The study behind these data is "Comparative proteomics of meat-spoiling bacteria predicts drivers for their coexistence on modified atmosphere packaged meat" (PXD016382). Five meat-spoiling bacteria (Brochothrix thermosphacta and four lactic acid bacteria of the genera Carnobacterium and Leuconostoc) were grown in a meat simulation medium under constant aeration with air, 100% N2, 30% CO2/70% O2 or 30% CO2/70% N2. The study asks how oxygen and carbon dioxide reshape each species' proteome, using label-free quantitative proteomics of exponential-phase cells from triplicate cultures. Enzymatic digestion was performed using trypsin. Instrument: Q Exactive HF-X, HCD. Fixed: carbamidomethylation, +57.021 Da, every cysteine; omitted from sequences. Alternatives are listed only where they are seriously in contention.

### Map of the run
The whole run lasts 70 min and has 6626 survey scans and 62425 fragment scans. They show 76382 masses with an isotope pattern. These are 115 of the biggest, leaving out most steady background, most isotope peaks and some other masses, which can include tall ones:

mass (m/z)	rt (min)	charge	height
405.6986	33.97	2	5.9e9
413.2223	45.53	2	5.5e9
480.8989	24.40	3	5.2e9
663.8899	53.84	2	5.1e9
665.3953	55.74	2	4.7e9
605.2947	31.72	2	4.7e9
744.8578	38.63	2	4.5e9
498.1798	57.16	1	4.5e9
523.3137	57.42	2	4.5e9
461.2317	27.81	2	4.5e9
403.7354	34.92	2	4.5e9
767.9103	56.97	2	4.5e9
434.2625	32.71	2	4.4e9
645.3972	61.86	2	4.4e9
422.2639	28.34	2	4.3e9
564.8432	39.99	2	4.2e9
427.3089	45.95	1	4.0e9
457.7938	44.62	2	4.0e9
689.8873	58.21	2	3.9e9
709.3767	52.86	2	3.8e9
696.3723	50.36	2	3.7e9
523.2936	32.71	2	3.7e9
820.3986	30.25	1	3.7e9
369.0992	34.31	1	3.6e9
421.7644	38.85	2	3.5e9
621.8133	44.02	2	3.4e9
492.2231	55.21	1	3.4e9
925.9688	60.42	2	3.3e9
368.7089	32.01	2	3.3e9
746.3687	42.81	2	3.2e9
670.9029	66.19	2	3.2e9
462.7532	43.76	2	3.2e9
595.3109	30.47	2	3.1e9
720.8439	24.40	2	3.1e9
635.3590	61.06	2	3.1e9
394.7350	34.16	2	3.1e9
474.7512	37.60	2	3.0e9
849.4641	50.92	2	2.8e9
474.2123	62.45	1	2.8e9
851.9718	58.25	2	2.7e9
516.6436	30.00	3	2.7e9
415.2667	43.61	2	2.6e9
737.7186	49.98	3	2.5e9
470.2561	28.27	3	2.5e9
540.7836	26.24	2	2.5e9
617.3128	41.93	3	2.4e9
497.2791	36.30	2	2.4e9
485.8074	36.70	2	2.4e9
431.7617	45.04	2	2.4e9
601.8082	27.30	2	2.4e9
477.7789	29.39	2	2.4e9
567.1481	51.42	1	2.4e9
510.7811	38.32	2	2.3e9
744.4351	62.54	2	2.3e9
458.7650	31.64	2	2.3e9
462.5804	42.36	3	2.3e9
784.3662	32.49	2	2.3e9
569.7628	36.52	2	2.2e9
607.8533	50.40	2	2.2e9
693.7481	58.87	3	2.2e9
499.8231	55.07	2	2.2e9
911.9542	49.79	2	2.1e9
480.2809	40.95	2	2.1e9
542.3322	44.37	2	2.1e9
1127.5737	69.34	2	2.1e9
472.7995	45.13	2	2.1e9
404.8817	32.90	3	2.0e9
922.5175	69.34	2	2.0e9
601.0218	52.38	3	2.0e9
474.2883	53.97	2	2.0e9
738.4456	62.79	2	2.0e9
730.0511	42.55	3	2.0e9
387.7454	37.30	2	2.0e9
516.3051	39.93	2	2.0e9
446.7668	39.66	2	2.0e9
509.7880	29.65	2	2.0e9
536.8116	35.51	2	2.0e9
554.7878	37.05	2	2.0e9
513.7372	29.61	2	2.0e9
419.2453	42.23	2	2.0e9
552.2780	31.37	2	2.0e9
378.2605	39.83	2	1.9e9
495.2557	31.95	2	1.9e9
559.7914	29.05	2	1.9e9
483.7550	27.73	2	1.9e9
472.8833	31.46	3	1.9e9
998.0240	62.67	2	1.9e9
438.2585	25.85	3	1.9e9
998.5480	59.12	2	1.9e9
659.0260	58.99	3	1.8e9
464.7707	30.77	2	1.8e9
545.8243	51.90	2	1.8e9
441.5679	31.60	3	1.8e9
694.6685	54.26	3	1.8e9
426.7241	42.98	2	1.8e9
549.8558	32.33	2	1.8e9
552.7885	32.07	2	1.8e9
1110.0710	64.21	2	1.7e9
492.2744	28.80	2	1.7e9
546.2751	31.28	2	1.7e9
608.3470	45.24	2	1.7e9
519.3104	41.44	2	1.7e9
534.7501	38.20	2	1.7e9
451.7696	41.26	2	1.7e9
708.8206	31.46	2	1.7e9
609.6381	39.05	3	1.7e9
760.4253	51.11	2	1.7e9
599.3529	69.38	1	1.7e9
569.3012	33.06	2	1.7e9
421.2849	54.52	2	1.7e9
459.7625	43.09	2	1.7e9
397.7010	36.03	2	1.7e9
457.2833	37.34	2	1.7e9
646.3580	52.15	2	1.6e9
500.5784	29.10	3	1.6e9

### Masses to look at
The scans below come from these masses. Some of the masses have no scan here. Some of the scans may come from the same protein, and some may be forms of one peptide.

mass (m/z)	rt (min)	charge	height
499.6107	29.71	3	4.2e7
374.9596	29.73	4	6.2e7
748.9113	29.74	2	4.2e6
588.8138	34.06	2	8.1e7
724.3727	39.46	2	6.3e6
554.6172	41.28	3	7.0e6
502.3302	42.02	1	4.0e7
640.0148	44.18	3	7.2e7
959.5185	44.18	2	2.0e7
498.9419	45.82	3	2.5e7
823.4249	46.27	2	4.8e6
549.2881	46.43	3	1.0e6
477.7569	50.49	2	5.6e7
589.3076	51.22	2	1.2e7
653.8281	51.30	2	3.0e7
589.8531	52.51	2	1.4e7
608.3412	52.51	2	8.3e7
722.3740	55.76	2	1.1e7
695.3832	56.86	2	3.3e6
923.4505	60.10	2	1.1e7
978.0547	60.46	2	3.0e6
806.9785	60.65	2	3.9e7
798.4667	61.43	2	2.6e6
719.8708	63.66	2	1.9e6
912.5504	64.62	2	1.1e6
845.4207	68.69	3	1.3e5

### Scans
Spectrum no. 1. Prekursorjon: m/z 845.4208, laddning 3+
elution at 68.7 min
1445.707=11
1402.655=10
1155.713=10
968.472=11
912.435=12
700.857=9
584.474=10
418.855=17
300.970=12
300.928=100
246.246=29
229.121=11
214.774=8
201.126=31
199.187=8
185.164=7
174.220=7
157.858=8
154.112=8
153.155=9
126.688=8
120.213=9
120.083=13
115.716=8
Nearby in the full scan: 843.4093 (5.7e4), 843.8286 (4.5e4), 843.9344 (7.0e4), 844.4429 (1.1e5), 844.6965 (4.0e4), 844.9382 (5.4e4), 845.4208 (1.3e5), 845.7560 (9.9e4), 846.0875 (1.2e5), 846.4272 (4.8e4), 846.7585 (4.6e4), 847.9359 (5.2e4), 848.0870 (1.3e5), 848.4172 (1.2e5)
Marked peaks: no ion series assigned
Candidate peptides: unassigned

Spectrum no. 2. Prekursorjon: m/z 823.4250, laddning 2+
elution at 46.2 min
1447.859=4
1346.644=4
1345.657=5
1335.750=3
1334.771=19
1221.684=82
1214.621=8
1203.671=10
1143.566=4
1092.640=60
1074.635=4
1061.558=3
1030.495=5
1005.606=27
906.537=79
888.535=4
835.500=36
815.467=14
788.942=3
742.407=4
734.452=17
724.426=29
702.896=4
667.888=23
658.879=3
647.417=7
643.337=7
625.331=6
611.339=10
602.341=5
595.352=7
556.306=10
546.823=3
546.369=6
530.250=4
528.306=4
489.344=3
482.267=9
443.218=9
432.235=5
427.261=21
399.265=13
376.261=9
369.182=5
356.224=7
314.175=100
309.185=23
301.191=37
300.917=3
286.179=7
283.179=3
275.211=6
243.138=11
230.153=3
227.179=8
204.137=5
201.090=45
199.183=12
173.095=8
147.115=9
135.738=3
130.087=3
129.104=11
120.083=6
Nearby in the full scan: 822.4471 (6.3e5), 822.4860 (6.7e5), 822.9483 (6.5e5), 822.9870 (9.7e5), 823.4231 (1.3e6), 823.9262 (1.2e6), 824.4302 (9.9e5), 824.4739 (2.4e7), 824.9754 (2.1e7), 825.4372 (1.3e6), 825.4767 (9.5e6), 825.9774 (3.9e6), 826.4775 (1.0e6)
Marked peaks:
- 147.115: y1 +K
- 204.137: y2 +G
- 301.191: y3 +P
- 432.235: y4 +M
- 1061.558: y10
- 173.095: b2 +TA
- 1030.495: b9
- 1143.566: b10 +L
- 1214.621: b11 +A
- 1345.657: b12 +M
- 129.104: y1-18
- 130.087: y1-17
- 283.179: y3-18
- 120.083: immonium F
Candidate peptides: {"TAQFHCTLALAMPGK": "highly likely"}

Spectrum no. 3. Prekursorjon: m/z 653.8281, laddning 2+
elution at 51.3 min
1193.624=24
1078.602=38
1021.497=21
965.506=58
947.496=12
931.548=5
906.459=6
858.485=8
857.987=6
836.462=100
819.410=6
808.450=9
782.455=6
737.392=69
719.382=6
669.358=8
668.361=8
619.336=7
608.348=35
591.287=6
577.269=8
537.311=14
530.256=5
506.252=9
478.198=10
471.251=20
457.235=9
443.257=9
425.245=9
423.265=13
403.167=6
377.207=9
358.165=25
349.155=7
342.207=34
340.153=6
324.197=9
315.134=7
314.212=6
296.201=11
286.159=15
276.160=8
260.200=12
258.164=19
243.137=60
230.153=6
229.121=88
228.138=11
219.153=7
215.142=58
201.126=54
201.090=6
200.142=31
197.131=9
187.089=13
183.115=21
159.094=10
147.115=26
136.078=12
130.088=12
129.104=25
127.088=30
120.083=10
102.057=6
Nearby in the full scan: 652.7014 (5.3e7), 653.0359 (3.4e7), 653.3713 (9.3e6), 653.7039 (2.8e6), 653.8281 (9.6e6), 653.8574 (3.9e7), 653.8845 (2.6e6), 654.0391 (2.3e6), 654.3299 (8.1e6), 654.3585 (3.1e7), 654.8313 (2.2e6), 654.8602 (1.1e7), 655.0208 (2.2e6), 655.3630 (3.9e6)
Marked peaks:
- 276.160: y2 +KE
- 377.207: y3 +T
- 506.252: y4 +E
- 619.336: y5 +I
- 1021.497: y8 +DTW
- 286.159: b2 +VW
- 258.164: a2
- 102.057: immonium E
- 159.094: immonium W
Candidate peptides: {"VWDTWIETKE": "highly likely"}
Another precursor seems to contribute: LDLEVEANYIK, charge 2, m/z 653.86; its peaks: y1 147.115, b2 229.121, y2 260.200, b3 342.207, y3 423.265, b4 471.251, y4 537.311, y5 608.348, y6 737.392, y7 836.462, y8 965.506, y10 1193.624

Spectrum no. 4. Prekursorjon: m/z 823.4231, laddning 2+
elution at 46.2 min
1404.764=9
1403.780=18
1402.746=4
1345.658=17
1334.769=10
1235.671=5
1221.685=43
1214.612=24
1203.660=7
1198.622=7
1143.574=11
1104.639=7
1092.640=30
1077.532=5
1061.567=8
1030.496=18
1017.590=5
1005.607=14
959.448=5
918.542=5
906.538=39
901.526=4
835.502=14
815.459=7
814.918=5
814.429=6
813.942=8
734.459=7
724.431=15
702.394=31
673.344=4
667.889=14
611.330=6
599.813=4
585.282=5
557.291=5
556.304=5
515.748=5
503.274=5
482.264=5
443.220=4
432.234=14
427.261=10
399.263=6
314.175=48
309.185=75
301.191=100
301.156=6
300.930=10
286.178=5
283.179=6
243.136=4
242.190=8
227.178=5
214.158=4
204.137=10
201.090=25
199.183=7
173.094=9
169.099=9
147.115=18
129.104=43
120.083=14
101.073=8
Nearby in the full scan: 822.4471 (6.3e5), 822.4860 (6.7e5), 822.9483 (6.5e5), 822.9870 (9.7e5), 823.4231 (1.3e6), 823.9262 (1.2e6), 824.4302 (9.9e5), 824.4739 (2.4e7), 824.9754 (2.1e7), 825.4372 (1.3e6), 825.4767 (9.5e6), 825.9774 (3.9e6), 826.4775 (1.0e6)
The same precursor as scan 2 and at about the same time. Shared peaks include that scan's b10, b11, b12, y1, y2, y3, y4 and y10.
Marked peaks:
- 147.115: y1 +K
- 204.137: y2 +G
- 301.191: y3 +P
- 432.234: y4 +M
- 503.274: y5 +A
- 901.526: y9
- 1061.567: y10 +C
- 1198.622: y11 +H
- 599.813: y11^2
- 673.344: y12^2 +F
- 173.094: b2 +TA
- 301.156: b3 +Q
- 585.282: b5 +FH
- 959.448: b8 +CTL
- 1030.496: b9 +A
- 515.748: b9^2
- 1143.574: b10 +L
- 1214.612: b11 +A
- 1345.658: b12 +M
- 129.104: y1-18
- 283.179: y3-18
- 557.291: a5
- 814.429: prec-18^2
- 814.918: prec-17^2
- 286.178: int(TLA)
- 399.263: int(TLAL)
- 101.073: immonium Q
- 120.083: immonium F
Candidate peptides: {"TAQFHCTLALAMPGK": "almost certain"}

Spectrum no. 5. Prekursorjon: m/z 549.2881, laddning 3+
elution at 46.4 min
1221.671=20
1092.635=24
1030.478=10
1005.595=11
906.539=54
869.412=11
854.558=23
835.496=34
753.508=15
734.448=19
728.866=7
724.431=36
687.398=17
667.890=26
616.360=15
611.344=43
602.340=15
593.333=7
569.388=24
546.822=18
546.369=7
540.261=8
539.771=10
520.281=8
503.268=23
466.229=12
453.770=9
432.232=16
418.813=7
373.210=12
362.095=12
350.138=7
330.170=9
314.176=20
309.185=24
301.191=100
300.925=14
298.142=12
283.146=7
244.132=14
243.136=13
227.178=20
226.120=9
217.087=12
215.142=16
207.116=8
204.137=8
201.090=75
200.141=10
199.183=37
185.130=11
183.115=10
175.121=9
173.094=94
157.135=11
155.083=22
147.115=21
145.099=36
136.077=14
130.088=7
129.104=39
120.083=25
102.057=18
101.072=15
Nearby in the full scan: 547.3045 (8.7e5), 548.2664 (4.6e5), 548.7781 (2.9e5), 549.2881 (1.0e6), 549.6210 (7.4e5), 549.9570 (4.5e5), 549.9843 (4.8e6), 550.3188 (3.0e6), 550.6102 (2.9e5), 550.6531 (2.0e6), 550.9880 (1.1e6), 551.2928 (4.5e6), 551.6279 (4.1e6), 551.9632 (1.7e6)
Same neutral mass as scan 2, at another charge and at about the same time. Shared peaks include that scan's b2, b9, y1, y2, y3 and y4.
Marked peaks:
- 147.115: y1 +K
- 204.137: y2 +G
- 301.191: y3 +P
- 432.232: y4 +M
- 503.268: y5 +A
- 616.360: y6 +L
- 687.398: y7 +A
- 173.094: b2 +TA
- 1030.478: b9
- 129.104: y1-18
- 130.088: y1-17
- 728.866: y13-17^2
- 155.083: b2-18
- 283.146: b3-18
- 145.099: a2
- 101.072: immonium Q
- 120.083: immonium F
Candidate peptides: {"TAQFHCTLALAMPGK": "almost certain"}
Another precursor seems to contribute: AELIESVATSTGLTKK, charge 3, m/z 549.98; its peaks: b2 201.090, b3 314.176, y5 546.369, y7 734.448, y8 835.496, y9 906.539, y11 1092.635

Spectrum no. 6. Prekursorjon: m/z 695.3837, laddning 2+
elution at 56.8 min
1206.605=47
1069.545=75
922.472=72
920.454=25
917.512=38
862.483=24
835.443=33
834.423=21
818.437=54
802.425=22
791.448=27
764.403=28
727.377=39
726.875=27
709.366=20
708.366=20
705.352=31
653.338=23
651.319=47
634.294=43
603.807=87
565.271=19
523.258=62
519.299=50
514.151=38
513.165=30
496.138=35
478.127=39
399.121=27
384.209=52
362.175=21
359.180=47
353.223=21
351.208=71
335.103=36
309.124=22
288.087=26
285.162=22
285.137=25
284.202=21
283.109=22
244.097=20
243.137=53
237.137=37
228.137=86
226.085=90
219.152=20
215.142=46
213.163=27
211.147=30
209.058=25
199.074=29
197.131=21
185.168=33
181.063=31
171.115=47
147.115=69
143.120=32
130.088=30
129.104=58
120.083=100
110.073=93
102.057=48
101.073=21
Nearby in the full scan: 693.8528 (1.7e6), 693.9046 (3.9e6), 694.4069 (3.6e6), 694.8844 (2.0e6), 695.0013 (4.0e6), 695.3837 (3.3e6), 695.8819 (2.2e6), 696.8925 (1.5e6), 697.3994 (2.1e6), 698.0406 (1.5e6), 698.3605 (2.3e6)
Marked peaks:
- 147.115: y1 +K
- 705.352: y7
- 818.437: y8 +L
- 917.512: y9 +V
- 228.137: b2 +LN
- 359.180: b3 +M
- 129.104: y1-18
- 130.088: y1-17
Candidate peptides: {"LNMLVLADDSGLK picked at isotope +1": "almost certain"}

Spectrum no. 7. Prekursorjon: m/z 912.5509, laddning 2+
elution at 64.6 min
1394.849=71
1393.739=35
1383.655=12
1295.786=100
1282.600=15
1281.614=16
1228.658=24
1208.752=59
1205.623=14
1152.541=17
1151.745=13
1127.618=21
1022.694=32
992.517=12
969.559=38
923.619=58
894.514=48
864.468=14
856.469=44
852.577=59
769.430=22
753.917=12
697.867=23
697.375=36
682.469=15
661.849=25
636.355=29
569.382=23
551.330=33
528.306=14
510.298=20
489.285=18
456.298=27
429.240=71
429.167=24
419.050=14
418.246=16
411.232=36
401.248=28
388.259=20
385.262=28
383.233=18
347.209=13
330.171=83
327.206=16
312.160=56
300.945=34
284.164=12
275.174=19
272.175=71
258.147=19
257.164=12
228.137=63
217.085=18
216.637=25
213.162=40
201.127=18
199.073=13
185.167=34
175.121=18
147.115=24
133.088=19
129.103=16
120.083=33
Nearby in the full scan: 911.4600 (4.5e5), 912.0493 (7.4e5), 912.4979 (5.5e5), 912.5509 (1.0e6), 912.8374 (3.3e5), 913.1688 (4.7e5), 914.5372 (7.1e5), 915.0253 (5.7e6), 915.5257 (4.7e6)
Marked peaks:
- 175.121: y1 +R
- 272.175: y2 +P
- 385.262: y3 +I
- 456.298: y4 +A
- 569.382: y5 +I
- 682.469: y6 +I
- 852.577: y8 +GL
- 923.619: y9 +A
- 1022.694: y10 +V
- 1208.752: y12 +GE
- 1295.786: y13 +S
- 1394.849: y14 +V
- 217.085: b2 +ES
- 330.171: b3 +L
- 429.240: b4 +V
- 528.306: b5 +V
- 199.073: b2-18
- 312.160: b3-18
- 411.232: b4-18
- 510.298: b5-18
- 185.167: int(LV-28)
- 201.127: int(SL)
- 213.162: int(LV)
- 228.137: int(VAG)
Candidate peptides: {"ESLVVSGEVAGLIIAIPR picked at isotope +1": "almost certain"}

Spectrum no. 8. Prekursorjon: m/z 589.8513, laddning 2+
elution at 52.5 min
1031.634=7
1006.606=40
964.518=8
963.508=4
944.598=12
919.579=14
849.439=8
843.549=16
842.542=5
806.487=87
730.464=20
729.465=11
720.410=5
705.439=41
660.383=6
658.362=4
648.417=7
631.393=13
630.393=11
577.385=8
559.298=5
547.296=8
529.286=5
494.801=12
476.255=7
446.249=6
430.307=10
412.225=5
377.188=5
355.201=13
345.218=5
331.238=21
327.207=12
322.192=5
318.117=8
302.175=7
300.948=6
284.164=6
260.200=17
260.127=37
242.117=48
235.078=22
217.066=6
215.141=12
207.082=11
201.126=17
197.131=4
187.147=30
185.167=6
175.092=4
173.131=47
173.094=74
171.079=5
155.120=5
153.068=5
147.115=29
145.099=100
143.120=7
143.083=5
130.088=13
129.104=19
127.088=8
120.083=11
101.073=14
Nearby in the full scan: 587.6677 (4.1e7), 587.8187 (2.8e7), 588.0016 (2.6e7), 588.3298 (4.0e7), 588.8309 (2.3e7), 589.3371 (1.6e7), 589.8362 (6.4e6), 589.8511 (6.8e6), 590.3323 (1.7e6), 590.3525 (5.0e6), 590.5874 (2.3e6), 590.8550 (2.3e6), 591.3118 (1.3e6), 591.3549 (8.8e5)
Marked peaks:
- 147.115: y1 +K
- 260.200: y2 +L
- 331.238: y3 +A
- 430.307: y4 +V
- 648.417: y6 +AF
- 705.439: y7 +G
- 806.487: y8 +T
- 919.579: y9 +I
- 1006.606: y10 +S
- 173.094: b2 +TA
- 260.127: b3 +S
- 129.104: y1-18
- 130.088: y1-17
- 631.393: y6-17
- 494.801: y10-18^2
- 242.117: b3-18
- 355.201: b4-18
- 145.099: a2
- 173.131: int(SI-28)
- 187.147: int(IT-28)
- 197.131: int(IT-18)
- 201.126: int(SI)
- 215.141: int(IT)
- 284.164: int(SIT-18)
- 302.175: int(SIT)
- 377.188: int(TGAF)
- 120.083: immonium F
Candidate peptides: {"TASITGAFVALK": "almost certain"}

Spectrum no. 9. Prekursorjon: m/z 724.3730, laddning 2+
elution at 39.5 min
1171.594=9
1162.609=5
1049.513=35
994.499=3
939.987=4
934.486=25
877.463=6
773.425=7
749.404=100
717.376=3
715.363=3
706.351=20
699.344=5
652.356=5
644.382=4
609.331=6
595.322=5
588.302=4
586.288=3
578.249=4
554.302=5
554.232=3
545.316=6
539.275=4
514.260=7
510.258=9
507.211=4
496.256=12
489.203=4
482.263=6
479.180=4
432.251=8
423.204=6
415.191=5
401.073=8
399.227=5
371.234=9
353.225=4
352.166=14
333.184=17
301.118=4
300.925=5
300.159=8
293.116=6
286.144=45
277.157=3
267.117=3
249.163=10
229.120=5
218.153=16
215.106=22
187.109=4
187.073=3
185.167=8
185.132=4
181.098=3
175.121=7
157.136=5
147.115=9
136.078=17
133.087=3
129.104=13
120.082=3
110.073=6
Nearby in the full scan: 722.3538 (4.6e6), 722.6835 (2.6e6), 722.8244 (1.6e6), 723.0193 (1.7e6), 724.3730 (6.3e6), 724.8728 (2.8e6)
Marked peaks:
- 175.121: y1 +R
- 496.256: y4 +YSA
- 595.322: y5 +V
- 652.356: y6 +G
- 749.404: y7 +P
- 877.463: y8 +Q
- 934.486: y9 +G
- 1049.513: y10 +D
- 1162.609: y11 +L
- 215.106: b2 +VD
- 286.144: b3 +A
- 399.227: b4 +L
- 514.260: b5 +D
- 699.344: b7 +GQ
- 187.109: a2
- 371.234: a4
- 715.363: prec-18^2
- 157.136: int(AL-28)
- 185.132: int(AL)
- 187.073: int(DA)
- 229.120: int(LD)
- 300.159: int(DAL)
- 301.118: int(DGQ)
- 415.191: int(DALD)
- 136.078: immonium Y
Candidate peptides: {"VDALDGQPGVYSAR": "almost certain"}

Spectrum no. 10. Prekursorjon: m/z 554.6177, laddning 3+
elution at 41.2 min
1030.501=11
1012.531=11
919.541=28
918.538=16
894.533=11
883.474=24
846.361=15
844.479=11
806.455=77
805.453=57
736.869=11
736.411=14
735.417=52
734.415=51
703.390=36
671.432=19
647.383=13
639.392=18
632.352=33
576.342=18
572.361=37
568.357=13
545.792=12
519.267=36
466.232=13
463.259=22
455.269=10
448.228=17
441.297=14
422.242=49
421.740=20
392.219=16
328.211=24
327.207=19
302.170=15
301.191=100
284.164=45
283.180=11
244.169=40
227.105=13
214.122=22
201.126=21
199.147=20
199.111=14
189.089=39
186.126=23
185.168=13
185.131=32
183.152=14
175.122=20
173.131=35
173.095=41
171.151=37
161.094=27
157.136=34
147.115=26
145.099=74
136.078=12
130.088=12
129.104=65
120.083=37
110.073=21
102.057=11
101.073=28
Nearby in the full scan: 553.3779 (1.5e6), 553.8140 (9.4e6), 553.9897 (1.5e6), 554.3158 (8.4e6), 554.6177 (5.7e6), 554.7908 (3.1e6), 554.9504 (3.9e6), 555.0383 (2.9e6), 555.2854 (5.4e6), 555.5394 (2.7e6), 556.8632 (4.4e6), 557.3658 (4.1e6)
Against scan 5, the neutral mass is about 15.99 Da heavier. Shared peaks include that scan's b2, b9, y1 and y3. Shifted by that mass: that scan's y5 to 519.267, y6 to 632.352, y7 to 703.390.
Marked peaks:
- 147.115: y1 +K
- 301.191: y3 +PG
- 519.267: y5 +AM[Oxidation]
- 632.352: y6 +L
- 703.390: y7 +A
- 173.095: b2 +TA
- 448.228: b4 +QF
- 846.361: b7 +HCT
- 1030.501: b9 +LA
- 129.104: y1-18
- 130.088: y1-17
- 186.126: y2-18
- 283.180: y3-18
- 284.164: y3-17
- 455.269: y5-64
- 568.357: y6-64
- 639.392: y7-64
- 736.869: y13-17^2
- 145.099: a2
- 101.073: immonium Q
- 110.073: immonium H
- 120.083: immonium F
Candidate peptides: {"TAQFHCTLALAM[Oxidation]PGK": "almost certain"}
Another precursor seems to contribute: TSIASAIAGSTK, charge 2, m/z 553.81; its peaks: b2 189.089, y4 392.219, y5 463.259, y6 576.342, y7 647.383, y8 734.415, y9 805.453, y10 918.538

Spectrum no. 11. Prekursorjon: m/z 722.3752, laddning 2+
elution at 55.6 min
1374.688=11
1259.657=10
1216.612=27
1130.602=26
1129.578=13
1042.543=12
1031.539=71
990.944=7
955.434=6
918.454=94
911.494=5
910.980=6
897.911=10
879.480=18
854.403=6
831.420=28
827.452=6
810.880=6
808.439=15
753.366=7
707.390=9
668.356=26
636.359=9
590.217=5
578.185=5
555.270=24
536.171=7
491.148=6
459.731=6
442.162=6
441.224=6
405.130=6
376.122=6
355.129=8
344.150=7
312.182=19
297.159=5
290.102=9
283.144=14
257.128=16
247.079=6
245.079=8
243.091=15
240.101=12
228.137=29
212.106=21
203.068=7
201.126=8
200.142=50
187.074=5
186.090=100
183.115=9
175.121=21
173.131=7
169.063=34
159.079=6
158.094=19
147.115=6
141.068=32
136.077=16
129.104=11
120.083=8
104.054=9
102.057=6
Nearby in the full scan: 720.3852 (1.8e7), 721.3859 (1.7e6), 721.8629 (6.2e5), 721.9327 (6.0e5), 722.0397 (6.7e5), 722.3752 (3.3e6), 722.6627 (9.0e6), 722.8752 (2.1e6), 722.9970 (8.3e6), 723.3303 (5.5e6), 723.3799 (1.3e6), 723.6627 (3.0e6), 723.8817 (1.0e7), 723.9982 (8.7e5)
Marked peaks:
- 175.121: y1 +R
- 636.359: y5
- 707.390: y6 +A
- 808.439: y7 +T
- 879.480: y8 +A
- 1042.543: y9 +Y
- 1129.578: y10 +S
- 1216.612: y11 +S
- 228.137: b2 +NL
- 158.094: y1-17
- 297.159: b3-18
- 200.142: a2
- 120.083: immonium F
- 136.077: immonium Y
Candidate peptides: {"NLSSYATAFLNSR": "almost certain"}

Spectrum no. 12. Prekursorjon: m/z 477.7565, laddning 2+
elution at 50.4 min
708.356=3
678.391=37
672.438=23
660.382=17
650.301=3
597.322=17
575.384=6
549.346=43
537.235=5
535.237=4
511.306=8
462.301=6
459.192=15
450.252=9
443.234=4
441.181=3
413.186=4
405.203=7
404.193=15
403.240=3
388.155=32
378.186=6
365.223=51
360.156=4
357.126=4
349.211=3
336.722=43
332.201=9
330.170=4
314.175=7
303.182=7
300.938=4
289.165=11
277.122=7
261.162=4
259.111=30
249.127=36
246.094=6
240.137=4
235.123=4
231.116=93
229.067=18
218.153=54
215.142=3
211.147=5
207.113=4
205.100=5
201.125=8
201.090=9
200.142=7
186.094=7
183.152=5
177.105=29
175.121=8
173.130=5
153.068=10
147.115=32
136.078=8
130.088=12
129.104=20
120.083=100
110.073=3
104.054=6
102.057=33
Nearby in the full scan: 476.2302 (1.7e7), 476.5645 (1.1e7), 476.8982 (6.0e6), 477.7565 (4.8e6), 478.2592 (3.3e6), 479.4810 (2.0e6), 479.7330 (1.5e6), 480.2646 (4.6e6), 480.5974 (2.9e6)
Marked peaks:
- 147.115: y1 +K
- 218.153: y2 +A
- 365.223: y3 +F
- 549.346: y5 +AL
- 678.391: y6 +E
- 277.122: b2 +EF
- 129.104: y1-18
- 130.088: y1-17
- 200.142: y2-18
- 201.125: y2-17
- 660.382: y6-18
- 259.111: b2-18
- 388.155: b3-18
- 459.192: b4-18
- 102.057: a1
- 249.127: a2
- 201.090: int(EA)
- 261.162: int(LF)
- 314.175: int(EAL)
- 332.201: int(ALF)
- 403.240: int(ALFA)
- 120.083: immonium F
Candidate peptides: {"EFEALFAK": "almost certain"}

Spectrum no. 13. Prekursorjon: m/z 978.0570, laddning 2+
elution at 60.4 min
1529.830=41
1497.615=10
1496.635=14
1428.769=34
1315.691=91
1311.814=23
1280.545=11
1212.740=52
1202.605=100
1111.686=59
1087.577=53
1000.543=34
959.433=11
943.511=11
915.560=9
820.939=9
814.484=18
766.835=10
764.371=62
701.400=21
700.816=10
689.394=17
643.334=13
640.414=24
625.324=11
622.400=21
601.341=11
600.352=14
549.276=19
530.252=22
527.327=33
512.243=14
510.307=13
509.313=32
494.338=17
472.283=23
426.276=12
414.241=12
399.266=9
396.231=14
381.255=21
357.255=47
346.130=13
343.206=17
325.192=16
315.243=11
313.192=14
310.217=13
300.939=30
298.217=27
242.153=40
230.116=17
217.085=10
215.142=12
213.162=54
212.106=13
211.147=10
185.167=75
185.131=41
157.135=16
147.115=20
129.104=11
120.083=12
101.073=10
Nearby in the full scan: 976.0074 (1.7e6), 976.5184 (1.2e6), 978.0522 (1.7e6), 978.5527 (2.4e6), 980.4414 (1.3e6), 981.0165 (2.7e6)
Marked peaks:
- 147.115: y1 +K
- 357.255: y3 +PI
- 472.283: y4 +D
- 814.484: y7 +LTQ
- 1000.543: y9 +GE
- 1087.577: y10 +S
- 1202.605: y11 +D
- 1315.691: y12 +L
- 1428.769: y13 +L
- 1529.830: y14 +T
- 185.131: b2 +LA
- 298.217: b3 +I
- 426.276: b4 +Q
- 527.327: b5 +T
- 640.414: b6 +L
- 129.104: y1-18
- 820.939: y15-17^2
- 509.313: b5-18
- 622.400: b6-18
- 157.135: a2
- 211.147: int(PI)
- 212.106: int(QT-18)
- 215.142: int(TL)
- 230.116: int(QT)
- 242.153: int(IQ)
- 313.192: int(AIQ)
- 414.241: int(AIQT)
- 101.073: immonium Q
Candidate peptides: {"LAIQTLLDSGELTQDPIK": "almost certain"}
Another precursor seems to contribute: LASEELVTPVLIGSEVAVK, charge 2, m/z 977.58; its peaks: b5 530.252, b6 643.334, y7 689.394, y9 915.560, y11 1111.686, y12 1212.740, y13 1311.814

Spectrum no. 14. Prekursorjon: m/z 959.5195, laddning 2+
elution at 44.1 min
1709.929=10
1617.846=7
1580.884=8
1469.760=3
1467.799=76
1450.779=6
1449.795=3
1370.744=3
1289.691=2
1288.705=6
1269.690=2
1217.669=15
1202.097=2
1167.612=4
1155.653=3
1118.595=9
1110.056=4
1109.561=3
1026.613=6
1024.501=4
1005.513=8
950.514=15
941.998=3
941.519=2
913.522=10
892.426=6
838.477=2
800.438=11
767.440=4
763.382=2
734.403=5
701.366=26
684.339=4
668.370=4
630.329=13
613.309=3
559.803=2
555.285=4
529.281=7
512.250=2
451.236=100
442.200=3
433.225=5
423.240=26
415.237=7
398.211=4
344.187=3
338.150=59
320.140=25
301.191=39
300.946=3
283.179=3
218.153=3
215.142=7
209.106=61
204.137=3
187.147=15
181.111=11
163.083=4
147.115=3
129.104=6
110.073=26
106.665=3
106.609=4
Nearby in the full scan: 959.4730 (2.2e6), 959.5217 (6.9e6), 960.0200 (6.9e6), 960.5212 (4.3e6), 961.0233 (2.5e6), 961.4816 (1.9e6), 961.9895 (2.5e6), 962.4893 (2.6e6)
Marked peaks:
- 147.115: y1 +K
- 204.137: y2 +G
- 301.191: y3 +P
- 415.237: y4 +N
- 529.281: y5 +N
- 630.329: y6 +T
- 701.366: y7 +A
- 800.438: y8 +V
- 913.522: y9 +L
- 1026.613: y10 +I
- 1155.653: y11 +E
- 1269.690: y12 +N
- 1370.744: y13 +T
- 1467.799: y14 +P
- 734.403: y14^2
- 1580.884: y15 +I
- 1709.929: y16 +E
- 209.106: b2 +HA
- 338.150: b3 +E
- 451.236: b4 +I
- 763.382: b7 +PTN
- 892.426: b8 +E
- 1005.513: b9 +I
- 1118.595: b10 +L
- 559.803: b10^2
- 1217.669: b11 +V
- 1288.705: b12 +A
- 1617.846: b15 +TNN
- 129.104: y1-18
- 283.179: y3-18
- 398.211: y4-17
- 512.250: y5-17
- 684.339: y7-17
- 1449.795: y14-18
- 1450.779: y14-17
- 320.140: b3-18
- 433.225: b4-18
- 181.111: a2
- 423.240: a4
- 950.514: prec-18^2
- 442.200: int(PTNE)
- 555.285: int(PTNEI)
- 668.370: int(PTNEIL)
- 110.073: immonium H
Candidate peptides: {"HAEIPTNEILVATNNPGK": "almost certain"}

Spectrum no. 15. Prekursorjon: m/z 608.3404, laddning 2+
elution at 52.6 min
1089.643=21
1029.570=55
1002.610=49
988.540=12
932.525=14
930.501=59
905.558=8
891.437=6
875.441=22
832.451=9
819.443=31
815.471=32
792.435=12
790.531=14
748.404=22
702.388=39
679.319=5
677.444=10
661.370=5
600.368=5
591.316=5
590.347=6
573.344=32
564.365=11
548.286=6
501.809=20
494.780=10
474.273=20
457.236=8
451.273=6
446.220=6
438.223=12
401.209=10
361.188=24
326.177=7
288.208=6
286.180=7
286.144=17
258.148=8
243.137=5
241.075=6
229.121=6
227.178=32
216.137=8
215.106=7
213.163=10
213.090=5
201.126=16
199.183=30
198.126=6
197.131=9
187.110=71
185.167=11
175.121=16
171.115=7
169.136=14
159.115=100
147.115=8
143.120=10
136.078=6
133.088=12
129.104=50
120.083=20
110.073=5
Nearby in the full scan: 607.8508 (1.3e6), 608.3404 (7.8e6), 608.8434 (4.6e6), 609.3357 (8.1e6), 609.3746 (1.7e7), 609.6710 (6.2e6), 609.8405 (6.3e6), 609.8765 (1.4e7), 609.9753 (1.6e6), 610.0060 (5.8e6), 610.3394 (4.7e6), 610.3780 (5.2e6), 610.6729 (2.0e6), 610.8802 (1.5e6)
Marked peaks:
- 175.121: y1 +R
- 361.188: y3 +GE
- 474.273: y4 +L
- 573.344: y5 +V
- 702.388: y6 +E
- 815.471: y7 +L
- 930.501: y8 +D
- 1029.570: y9 +V
- 187.110: b2 +SV
- 286.180: b3 +V
- 401.209: b4 +D
- 457.236: y8-17^2
- 159.115: a2
- 143.120: int(LG-28)
- 171.115: int(LG)
- 185.167: int(VL-28)
- 201.126: int(DL-28)
- 213.163: int(VL)
- 215.106: int(VD)
- 229.121: int(DL)
- 243.137: int(LE)
Candidate peptides: {"SVVDLEVLGER": "almost certain"}

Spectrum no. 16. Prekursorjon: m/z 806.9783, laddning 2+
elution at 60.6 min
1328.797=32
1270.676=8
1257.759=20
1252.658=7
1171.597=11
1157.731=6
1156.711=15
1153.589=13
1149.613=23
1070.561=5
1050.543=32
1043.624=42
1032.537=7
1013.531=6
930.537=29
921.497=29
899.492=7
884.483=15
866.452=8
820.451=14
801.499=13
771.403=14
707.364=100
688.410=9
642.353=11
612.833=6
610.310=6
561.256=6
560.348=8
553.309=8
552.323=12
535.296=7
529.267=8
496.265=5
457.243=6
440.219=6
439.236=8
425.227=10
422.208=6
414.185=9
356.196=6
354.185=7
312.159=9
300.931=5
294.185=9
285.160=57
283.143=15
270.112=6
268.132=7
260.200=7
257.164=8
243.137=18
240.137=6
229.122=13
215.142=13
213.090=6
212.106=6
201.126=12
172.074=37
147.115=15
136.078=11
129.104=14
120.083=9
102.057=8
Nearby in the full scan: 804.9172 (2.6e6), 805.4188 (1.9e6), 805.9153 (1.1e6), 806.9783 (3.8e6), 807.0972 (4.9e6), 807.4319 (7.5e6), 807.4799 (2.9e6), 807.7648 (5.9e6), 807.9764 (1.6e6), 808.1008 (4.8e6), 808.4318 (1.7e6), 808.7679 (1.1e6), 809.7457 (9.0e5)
Marked peaks:
- 147.115: y1 +K
- 260.200: y2 +I
- 560.348: y5 +NSV
- 688.410: y6 +Q
- 801.499: y7 +L
- 930.537: y8 +E
- 1043.624: y9 +I
- 1156.711: y10 +L
- 1257.759: y11 +T
- 1328.797: y12 +A
- 172.074: b2 +NG
- 285.160: b3 +I
- 356.196: b4 +A
- 457.243: b5 +T
- 129.104: y1-18
- 268.132: b3-17
- 439.236: b5-18
- 440.219: b5-17
- 552.323: b6-18
- 553.309: b6-17
- 257.164: a3
- 102.057: immonium E
Candidate peptides: {"NGIATLIELQNSVIK": "almost certain"}
Another precursor seems to contribute: AKDDVIEIEGTVVETLPNAMFK, charge 3, m/z 807.10; its peaks: y2 294.185, y3 425.227, y4 496.265, b5 529.267, y5 610.310, b6 642.353, y6 707.364, b7 771.403, y7 820.451, b8 884.483, y8 921.497, b9 1013.531, y9 1050.543, y10 1149.613, b11 1171.597, b12 1270.676

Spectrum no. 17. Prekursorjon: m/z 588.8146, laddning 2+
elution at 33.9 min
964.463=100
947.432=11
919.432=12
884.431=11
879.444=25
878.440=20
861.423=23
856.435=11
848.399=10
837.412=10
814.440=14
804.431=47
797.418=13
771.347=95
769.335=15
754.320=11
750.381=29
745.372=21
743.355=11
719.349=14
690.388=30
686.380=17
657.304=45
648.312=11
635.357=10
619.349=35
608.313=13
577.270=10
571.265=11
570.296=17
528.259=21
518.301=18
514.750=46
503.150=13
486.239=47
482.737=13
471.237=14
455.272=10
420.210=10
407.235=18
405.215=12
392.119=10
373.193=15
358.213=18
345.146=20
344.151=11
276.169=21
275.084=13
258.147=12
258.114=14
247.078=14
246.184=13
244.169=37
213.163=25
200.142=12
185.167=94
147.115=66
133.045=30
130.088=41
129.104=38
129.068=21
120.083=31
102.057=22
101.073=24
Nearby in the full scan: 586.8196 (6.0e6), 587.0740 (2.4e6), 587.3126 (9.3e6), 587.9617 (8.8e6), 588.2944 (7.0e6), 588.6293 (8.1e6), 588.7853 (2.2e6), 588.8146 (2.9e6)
Marked peaks:
- 276.169: y2 +TR
- 405.215: y3 +E
- 518.301: y4 +L
- 619.349: y5 +T
- 690.388: y6 +A
- 804.431: y7 +N
- 964.463: y8 +C
- 482.737: y8^2
- 213.163: b2 +VI
- 373.193: b3 +C
- 947.432: y8-17
- 884.431: b8-17
- 185.167: a2
- 102.057: immonium E
- 133.045: immonium C(cam)
Candidate peptides: {"VICNATLETR": "almost certain"}
Another precursor seems to contribute: ARENGENIQDEM[Oxidation]LVK, charge 3, m/z 587.96; its peaks: y1 147.115, y2 246.184, b4 471.237, b5 528.259, y5 635.357, b6 657.304, y6 750.381, b7 771.347, y7 878.440

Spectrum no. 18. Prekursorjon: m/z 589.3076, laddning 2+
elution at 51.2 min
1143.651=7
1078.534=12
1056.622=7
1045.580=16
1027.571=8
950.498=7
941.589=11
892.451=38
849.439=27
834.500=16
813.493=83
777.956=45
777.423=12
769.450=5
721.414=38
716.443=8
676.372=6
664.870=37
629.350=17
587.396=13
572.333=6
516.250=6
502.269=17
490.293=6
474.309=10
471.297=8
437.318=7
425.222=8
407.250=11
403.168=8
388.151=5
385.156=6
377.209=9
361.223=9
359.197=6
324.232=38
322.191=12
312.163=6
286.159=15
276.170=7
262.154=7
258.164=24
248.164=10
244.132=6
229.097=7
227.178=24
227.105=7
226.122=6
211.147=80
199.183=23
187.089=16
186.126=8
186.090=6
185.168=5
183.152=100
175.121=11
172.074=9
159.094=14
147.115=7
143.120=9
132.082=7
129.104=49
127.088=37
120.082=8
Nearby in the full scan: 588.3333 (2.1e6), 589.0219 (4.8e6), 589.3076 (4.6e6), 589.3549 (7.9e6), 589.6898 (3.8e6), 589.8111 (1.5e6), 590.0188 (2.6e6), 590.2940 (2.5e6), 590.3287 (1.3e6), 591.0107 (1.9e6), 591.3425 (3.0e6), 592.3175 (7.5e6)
Relative to scan 3, this peptide measures about 129.04 Da lighter. Recurring here: scan 3's b2. Moved by the same mass: that scan's y2 to 147.115 (y1 here), y3 to 248.164 (y2 here), y4 to 377.209 (y3 here), y5 to 490.293 (y4 here), y8 to 892.451 (y7 here).
Marked peaks:
- 147.115: y1 +K
- 248.164: y2 +T
- 377.209: y3 +E
- 490.293: y4 +I
- 676.372: y5 +W
- 777.423: y6 +T
- 892.451: y7 +D
- 1078.534: y8 +W
- 286.159: b2 +VW
- 129.104: y1-18
- 359.197: y3-18
- 258.164: a2
- 159.094: immonium W
Candidate peptides: {"VWDTWIETK": "highly likely"}

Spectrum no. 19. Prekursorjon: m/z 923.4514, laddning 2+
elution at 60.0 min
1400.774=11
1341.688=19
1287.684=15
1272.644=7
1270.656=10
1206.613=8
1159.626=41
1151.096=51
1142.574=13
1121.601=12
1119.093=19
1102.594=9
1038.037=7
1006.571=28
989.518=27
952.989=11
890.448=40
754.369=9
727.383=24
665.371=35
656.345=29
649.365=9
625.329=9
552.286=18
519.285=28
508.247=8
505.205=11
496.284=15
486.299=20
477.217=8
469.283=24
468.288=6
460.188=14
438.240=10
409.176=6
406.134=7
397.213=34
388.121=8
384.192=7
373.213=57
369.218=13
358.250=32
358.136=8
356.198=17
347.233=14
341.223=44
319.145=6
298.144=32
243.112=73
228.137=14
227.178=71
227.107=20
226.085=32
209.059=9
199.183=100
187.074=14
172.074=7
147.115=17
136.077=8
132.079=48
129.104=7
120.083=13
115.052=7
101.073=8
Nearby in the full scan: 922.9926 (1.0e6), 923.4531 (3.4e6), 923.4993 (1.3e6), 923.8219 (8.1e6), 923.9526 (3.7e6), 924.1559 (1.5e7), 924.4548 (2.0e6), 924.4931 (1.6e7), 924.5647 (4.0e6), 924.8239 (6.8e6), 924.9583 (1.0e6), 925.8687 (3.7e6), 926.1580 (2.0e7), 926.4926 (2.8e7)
Marked peaks:
- 147.115: y1 +K
- 373.213: y3 +PE
- 486.299: y4 +L
- 649.365: y5 +Y
- 1006.571: y8 +PLF
- 1121.601: y9 +D
- 1341.688: y11 +GY
- 187.074: b2 +GE
- 358.136: b4 +NG
- 505.205: b5 +F
- 129.104: y1-18
- 468.288: y4-18
- 477.217: a5
- 319.145: int(NGF)
- 120.083: immonium F
- 136.077: immonium Y
Candidate peptides: {"GENGFGYDPLFYLPEK": "almost certain"}

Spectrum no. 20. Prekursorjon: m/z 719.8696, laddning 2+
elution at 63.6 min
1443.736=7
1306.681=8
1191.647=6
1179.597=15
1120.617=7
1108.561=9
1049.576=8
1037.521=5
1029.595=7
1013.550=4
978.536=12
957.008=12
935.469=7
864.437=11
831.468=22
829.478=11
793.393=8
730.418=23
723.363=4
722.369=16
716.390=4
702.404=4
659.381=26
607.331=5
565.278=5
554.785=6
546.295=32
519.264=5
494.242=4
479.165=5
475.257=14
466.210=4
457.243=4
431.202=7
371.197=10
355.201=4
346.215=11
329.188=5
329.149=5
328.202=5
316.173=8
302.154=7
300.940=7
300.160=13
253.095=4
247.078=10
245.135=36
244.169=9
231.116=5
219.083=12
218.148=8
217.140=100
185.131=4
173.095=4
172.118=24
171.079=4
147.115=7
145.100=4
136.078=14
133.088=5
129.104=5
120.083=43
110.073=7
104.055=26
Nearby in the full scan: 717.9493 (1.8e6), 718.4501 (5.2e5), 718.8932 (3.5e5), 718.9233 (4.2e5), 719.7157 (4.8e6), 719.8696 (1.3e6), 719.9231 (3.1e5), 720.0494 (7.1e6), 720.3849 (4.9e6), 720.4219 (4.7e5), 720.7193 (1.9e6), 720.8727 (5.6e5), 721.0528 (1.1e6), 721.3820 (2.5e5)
Marked peaks:
- 147.115: y1 +K
- 244.169: y2 +P
- 716.390: y6
- 829.478: y7 +L
- 1029.595: y9 +SI
- 247.078: b2 +DM
- 129.104: y1-18
- 355.201: y3-18
- 1306.681: y11-17
- 479.165: b4-18
- 219.083: a2
- 104.055: immonium M
- 136.078: immonium Y
Candidate peptides: {"DMYSILETIEPK": "almost certain"}
Another precursor seems to contribute: MLADIAVHDAAAFTALAEQAK, charge 3, m/z 719.71; its peaks: b2 245.135, b3 316.173, y3 346.215, b4 431.202, y4 475.257, y5 546.295, y6 659.381, y7 730.418, y8 831.468, y9 978.536, b10 1037.521, y10 1049.576, b11 1108.561, y11 1120.617, b12 1179.597, y12 1191.647, y14 1443.736

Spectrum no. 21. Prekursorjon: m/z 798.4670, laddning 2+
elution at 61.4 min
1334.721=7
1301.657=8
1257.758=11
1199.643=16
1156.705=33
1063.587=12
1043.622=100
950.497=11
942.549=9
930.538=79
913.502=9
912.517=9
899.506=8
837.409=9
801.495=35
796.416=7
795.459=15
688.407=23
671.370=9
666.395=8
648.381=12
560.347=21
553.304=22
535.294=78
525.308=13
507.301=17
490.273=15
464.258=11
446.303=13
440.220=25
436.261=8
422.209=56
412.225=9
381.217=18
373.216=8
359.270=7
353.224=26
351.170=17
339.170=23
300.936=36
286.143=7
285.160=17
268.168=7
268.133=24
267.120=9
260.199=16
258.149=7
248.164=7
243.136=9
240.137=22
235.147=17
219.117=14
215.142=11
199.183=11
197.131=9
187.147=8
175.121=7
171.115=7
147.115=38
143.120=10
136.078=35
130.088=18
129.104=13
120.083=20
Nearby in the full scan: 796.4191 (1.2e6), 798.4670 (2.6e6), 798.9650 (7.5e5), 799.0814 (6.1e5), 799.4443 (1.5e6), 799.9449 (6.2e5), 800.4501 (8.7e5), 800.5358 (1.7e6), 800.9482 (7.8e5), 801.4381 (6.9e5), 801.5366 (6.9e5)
Compared with scan 16, this peptide measures about 17.02 Da lighter. The peaks in common include scan 16's y2, y5, y6, y7, y8, y9, y10 and y11. Shifted by that mass: that scan's b3 to 268.133, b4 to 339.170, b5 to 440.220.
Marked peaks:
- 147.115: y1 +K
- 260.199: y2 +I
- 359.270: y3 +V
- 446.303: y4 +S
- 560.347: y5 +N
- 688.407: y6 +Q
- 801.495: y7 +L
- 930.538: y8 +E
- 1043.622: y9 +I
- 1156.705: y10 +L
- 1257.758: y11 +T
- 268.133: b3 +N[Ammonia-loss]GI
- 339.170: b4 +A
- 440.220: b5 +T
- 553.304: b6 +L
- 666.395: b7 +I
- 129.104: y1-18
- 130.088: y1-17
- 913.502: y8-17
- 422.209: b5-18
- 535.294: b6-18
- 648.381: b7-18
- 240.137: a3
- 412.225: a5
- 525.308: a6
- 143.120: int(GI-28)
- 171.115: int(GI)
- 187.147: int(TL-28)
- 197.131: int(TL-18)
- 215.142: int(TL)
- 243.136: int(IE)
Candidate peptides: {"N[Ammonia-loss]GIATLIELQNSVIK": "about even"}

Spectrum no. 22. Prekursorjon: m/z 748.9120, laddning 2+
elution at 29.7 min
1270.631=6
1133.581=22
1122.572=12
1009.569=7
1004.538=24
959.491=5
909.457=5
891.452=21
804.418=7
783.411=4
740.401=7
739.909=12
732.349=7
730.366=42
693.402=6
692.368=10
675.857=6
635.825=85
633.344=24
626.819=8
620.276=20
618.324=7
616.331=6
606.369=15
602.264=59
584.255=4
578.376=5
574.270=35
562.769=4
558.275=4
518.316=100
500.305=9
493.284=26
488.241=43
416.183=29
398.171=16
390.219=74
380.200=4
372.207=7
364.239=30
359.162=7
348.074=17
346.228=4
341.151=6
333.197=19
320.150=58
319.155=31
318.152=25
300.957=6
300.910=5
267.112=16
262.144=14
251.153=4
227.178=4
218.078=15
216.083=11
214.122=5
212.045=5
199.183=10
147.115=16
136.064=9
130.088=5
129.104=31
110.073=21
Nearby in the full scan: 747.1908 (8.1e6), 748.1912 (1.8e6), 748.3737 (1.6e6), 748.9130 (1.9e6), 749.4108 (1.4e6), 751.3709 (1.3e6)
Marked peaks:
- 147.115: y1 +K
- 262.144: y2 +D
- 488.241: y4 +PE
- 804.418: y7 +STK
- 891.452: y8 +S
- 1004.538: y9 +L
- 1133.581: y10 +E
- 635.825: y11^2 +H
- 692.368: y12^2 +L
- 227.178: b2 +LL
- 364.239: b3 +H
- 493.284: b4 +E
- 606.369: b5 +L
- 693.402: b6 +S
- 675.857: b12^2
- 129.104: y1-18
- 130.088: y1-17
- 626.819: y11-18^2
- 346.228: b3-18
- 199.183: a2
- 578.376: a5
- 739.909: prec-18^2
- 740.401: prec-17^2
- 380.200: int(LHE)
- 110.073: immonium H
Candidate peptides: {"LLHELSSTKPEDK": "almost certain"}

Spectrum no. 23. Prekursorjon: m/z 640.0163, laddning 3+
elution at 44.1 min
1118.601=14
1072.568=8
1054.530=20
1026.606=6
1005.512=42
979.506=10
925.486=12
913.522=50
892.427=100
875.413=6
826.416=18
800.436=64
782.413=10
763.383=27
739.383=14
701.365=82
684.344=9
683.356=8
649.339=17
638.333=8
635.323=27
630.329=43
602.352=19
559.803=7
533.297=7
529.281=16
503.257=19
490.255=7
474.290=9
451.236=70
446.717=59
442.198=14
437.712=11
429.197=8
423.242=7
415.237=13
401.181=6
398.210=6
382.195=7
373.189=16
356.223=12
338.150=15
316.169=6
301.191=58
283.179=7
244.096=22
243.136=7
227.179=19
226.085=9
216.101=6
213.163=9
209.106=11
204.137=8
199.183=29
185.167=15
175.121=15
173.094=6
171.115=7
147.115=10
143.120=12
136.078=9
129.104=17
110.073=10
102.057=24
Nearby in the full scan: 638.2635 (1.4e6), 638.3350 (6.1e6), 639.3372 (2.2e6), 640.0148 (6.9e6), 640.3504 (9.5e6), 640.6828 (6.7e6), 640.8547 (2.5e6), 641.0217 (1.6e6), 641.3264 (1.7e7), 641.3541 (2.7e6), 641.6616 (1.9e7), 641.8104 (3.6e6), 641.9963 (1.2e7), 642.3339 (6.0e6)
Same neutral mass as scan 14, in a different charge state and at about the same time. Recurring here: scan 14's y3, y4, y5, y6, y7, y8, y9 and y10.
Marked peaks:
- 147.115: y1 +K
- 204.137: y2 +G
- 301.191: y3 +P
- 415.237: y4 +N
- 529.281: y5 +N
- 630.329: y6 +T
- 701.365: y7 +A
- 800.436: y8 +V
- 913.522: y9 +L
- 1026.606: y10 +I
- 209.106: b2 +HA
- 338.150: b3 +E
- 451.236: b4 +I
- 649.339: b6 +PT
- 763.383: b7 +N
- 382.195: b7^2
- 892.427: b8 +E
- 446.717: b8^2
- 1005.512: b9 +I
- 503.257: b9^2
- 1118.601: b10 +L
- 559.803: b10^2
- 129.104: y1-18
- 283.179: y3-18
- 398.210: y4-17
- 683.356: y7-18
- 684.344: y7-17
- 316.169: b6-18^2
- 373.189: b7-18^2
- 437.712: b8-18^2
- 423.242: a4
- 143.120: int(VA-28)
- 171.115: int(VA)
- 173.094: int(AT)
- 185.167: int(LV-28)
- 199.183: int(IL-28)
- 213.163: int(LV)
- 216.101: int(TN)
- 226.085: int(NE-18)
- 227.179: int(IL)
- 243.136: int(EI)
- 244.096: int(NE)
- 356.223: int(EIL)
- 401.181: int(ATNN)
- 442.198: int(PTNE)
- 102.057: immonium E
- 110.073: immonium H
Candidate peptides: {"HAEIPTNEILVATNNPGK": "almost certain"}

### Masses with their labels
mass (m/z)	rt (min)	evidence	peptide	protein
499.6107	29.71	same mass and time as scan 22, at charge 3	LLHELSSTKPEDK	rph
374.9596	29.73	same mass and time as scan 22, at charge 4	LLHELSSTKPEDK	rph
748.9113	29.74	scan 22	LLHELSSTKPEDK	rph
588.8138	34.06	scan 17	VICNATLETR	rph
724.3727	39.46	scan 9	VDALDGQPGVYSAR	rph
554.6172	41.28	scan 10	TAQFHCTLALAM[Oxidation]PGK	rph
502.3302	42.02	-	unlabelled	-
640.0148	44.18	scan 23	HAEIPTNEILVATNNPGK	rph
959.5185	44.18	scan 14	HAEIPTNEILVATNNPGK	rph
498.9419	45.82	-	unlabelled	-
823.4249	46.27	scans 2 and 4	TAQFHCTLALAMPGK	rph
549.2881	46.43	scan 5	TAQFHCTLALAMPGK	rph
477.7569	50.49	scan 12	EFEALFAK	rph
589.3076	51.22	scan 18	VWDTWIETK	rph
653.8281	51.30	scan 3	VWDTWIETKE	rph
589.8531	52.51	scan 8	TASITGAFVALK	rph
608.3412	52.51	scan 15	SVVDLEVLGER	rph
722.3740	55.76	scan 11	NLSSYATAFLNSR	DNA binding domain-containing protein (A0AAW9JZ31)
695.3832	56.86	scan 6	LNMLVLADDSGLK picked at isotope +1	rph
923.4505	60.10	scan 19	GENGFGYDPLFYLPEK	rph
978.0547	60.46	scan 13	LAIQTLLDSGELTQDPIK	rph
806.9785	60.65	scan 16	NGIATLIELQNSVIK	rph
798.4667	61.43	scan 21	N[Ammonia-loss]GIATLIELQNSVIK (uncertain)	rph, if the peptide is right
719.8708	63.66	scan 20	DMYSILETIEPK	DNA binding domain-containing protein (A0AAW9JZ31)
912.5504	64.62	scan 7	ESLVVSGEVAGLIIAIPR picked at isotope +1	rph
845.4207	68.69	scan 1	unlabelled	-

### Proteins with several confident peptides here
- Scans 2, 3, 4, 5, 6, 7, 8, 9, 10, 12, 13, 14, 15, 16, 17, 18, 19, 22 and 23: 15 peptides of Multifunctional fusion protein (rph, A0AAW9JSX9). These scans cover residues 37-46, 100-110, 127-156, 224-238, 247-264, 267-274, 313-339, 354-415 and 443-452 of its 452 residues. Scan 21 may belong here too.
- Scans 11 and 20: 2 peptides of DNA binding domain-containing protein (RAK27_08840, A0AAW9JZ31). These scans cover residues 164-176 and 206-217 of its 291 residues.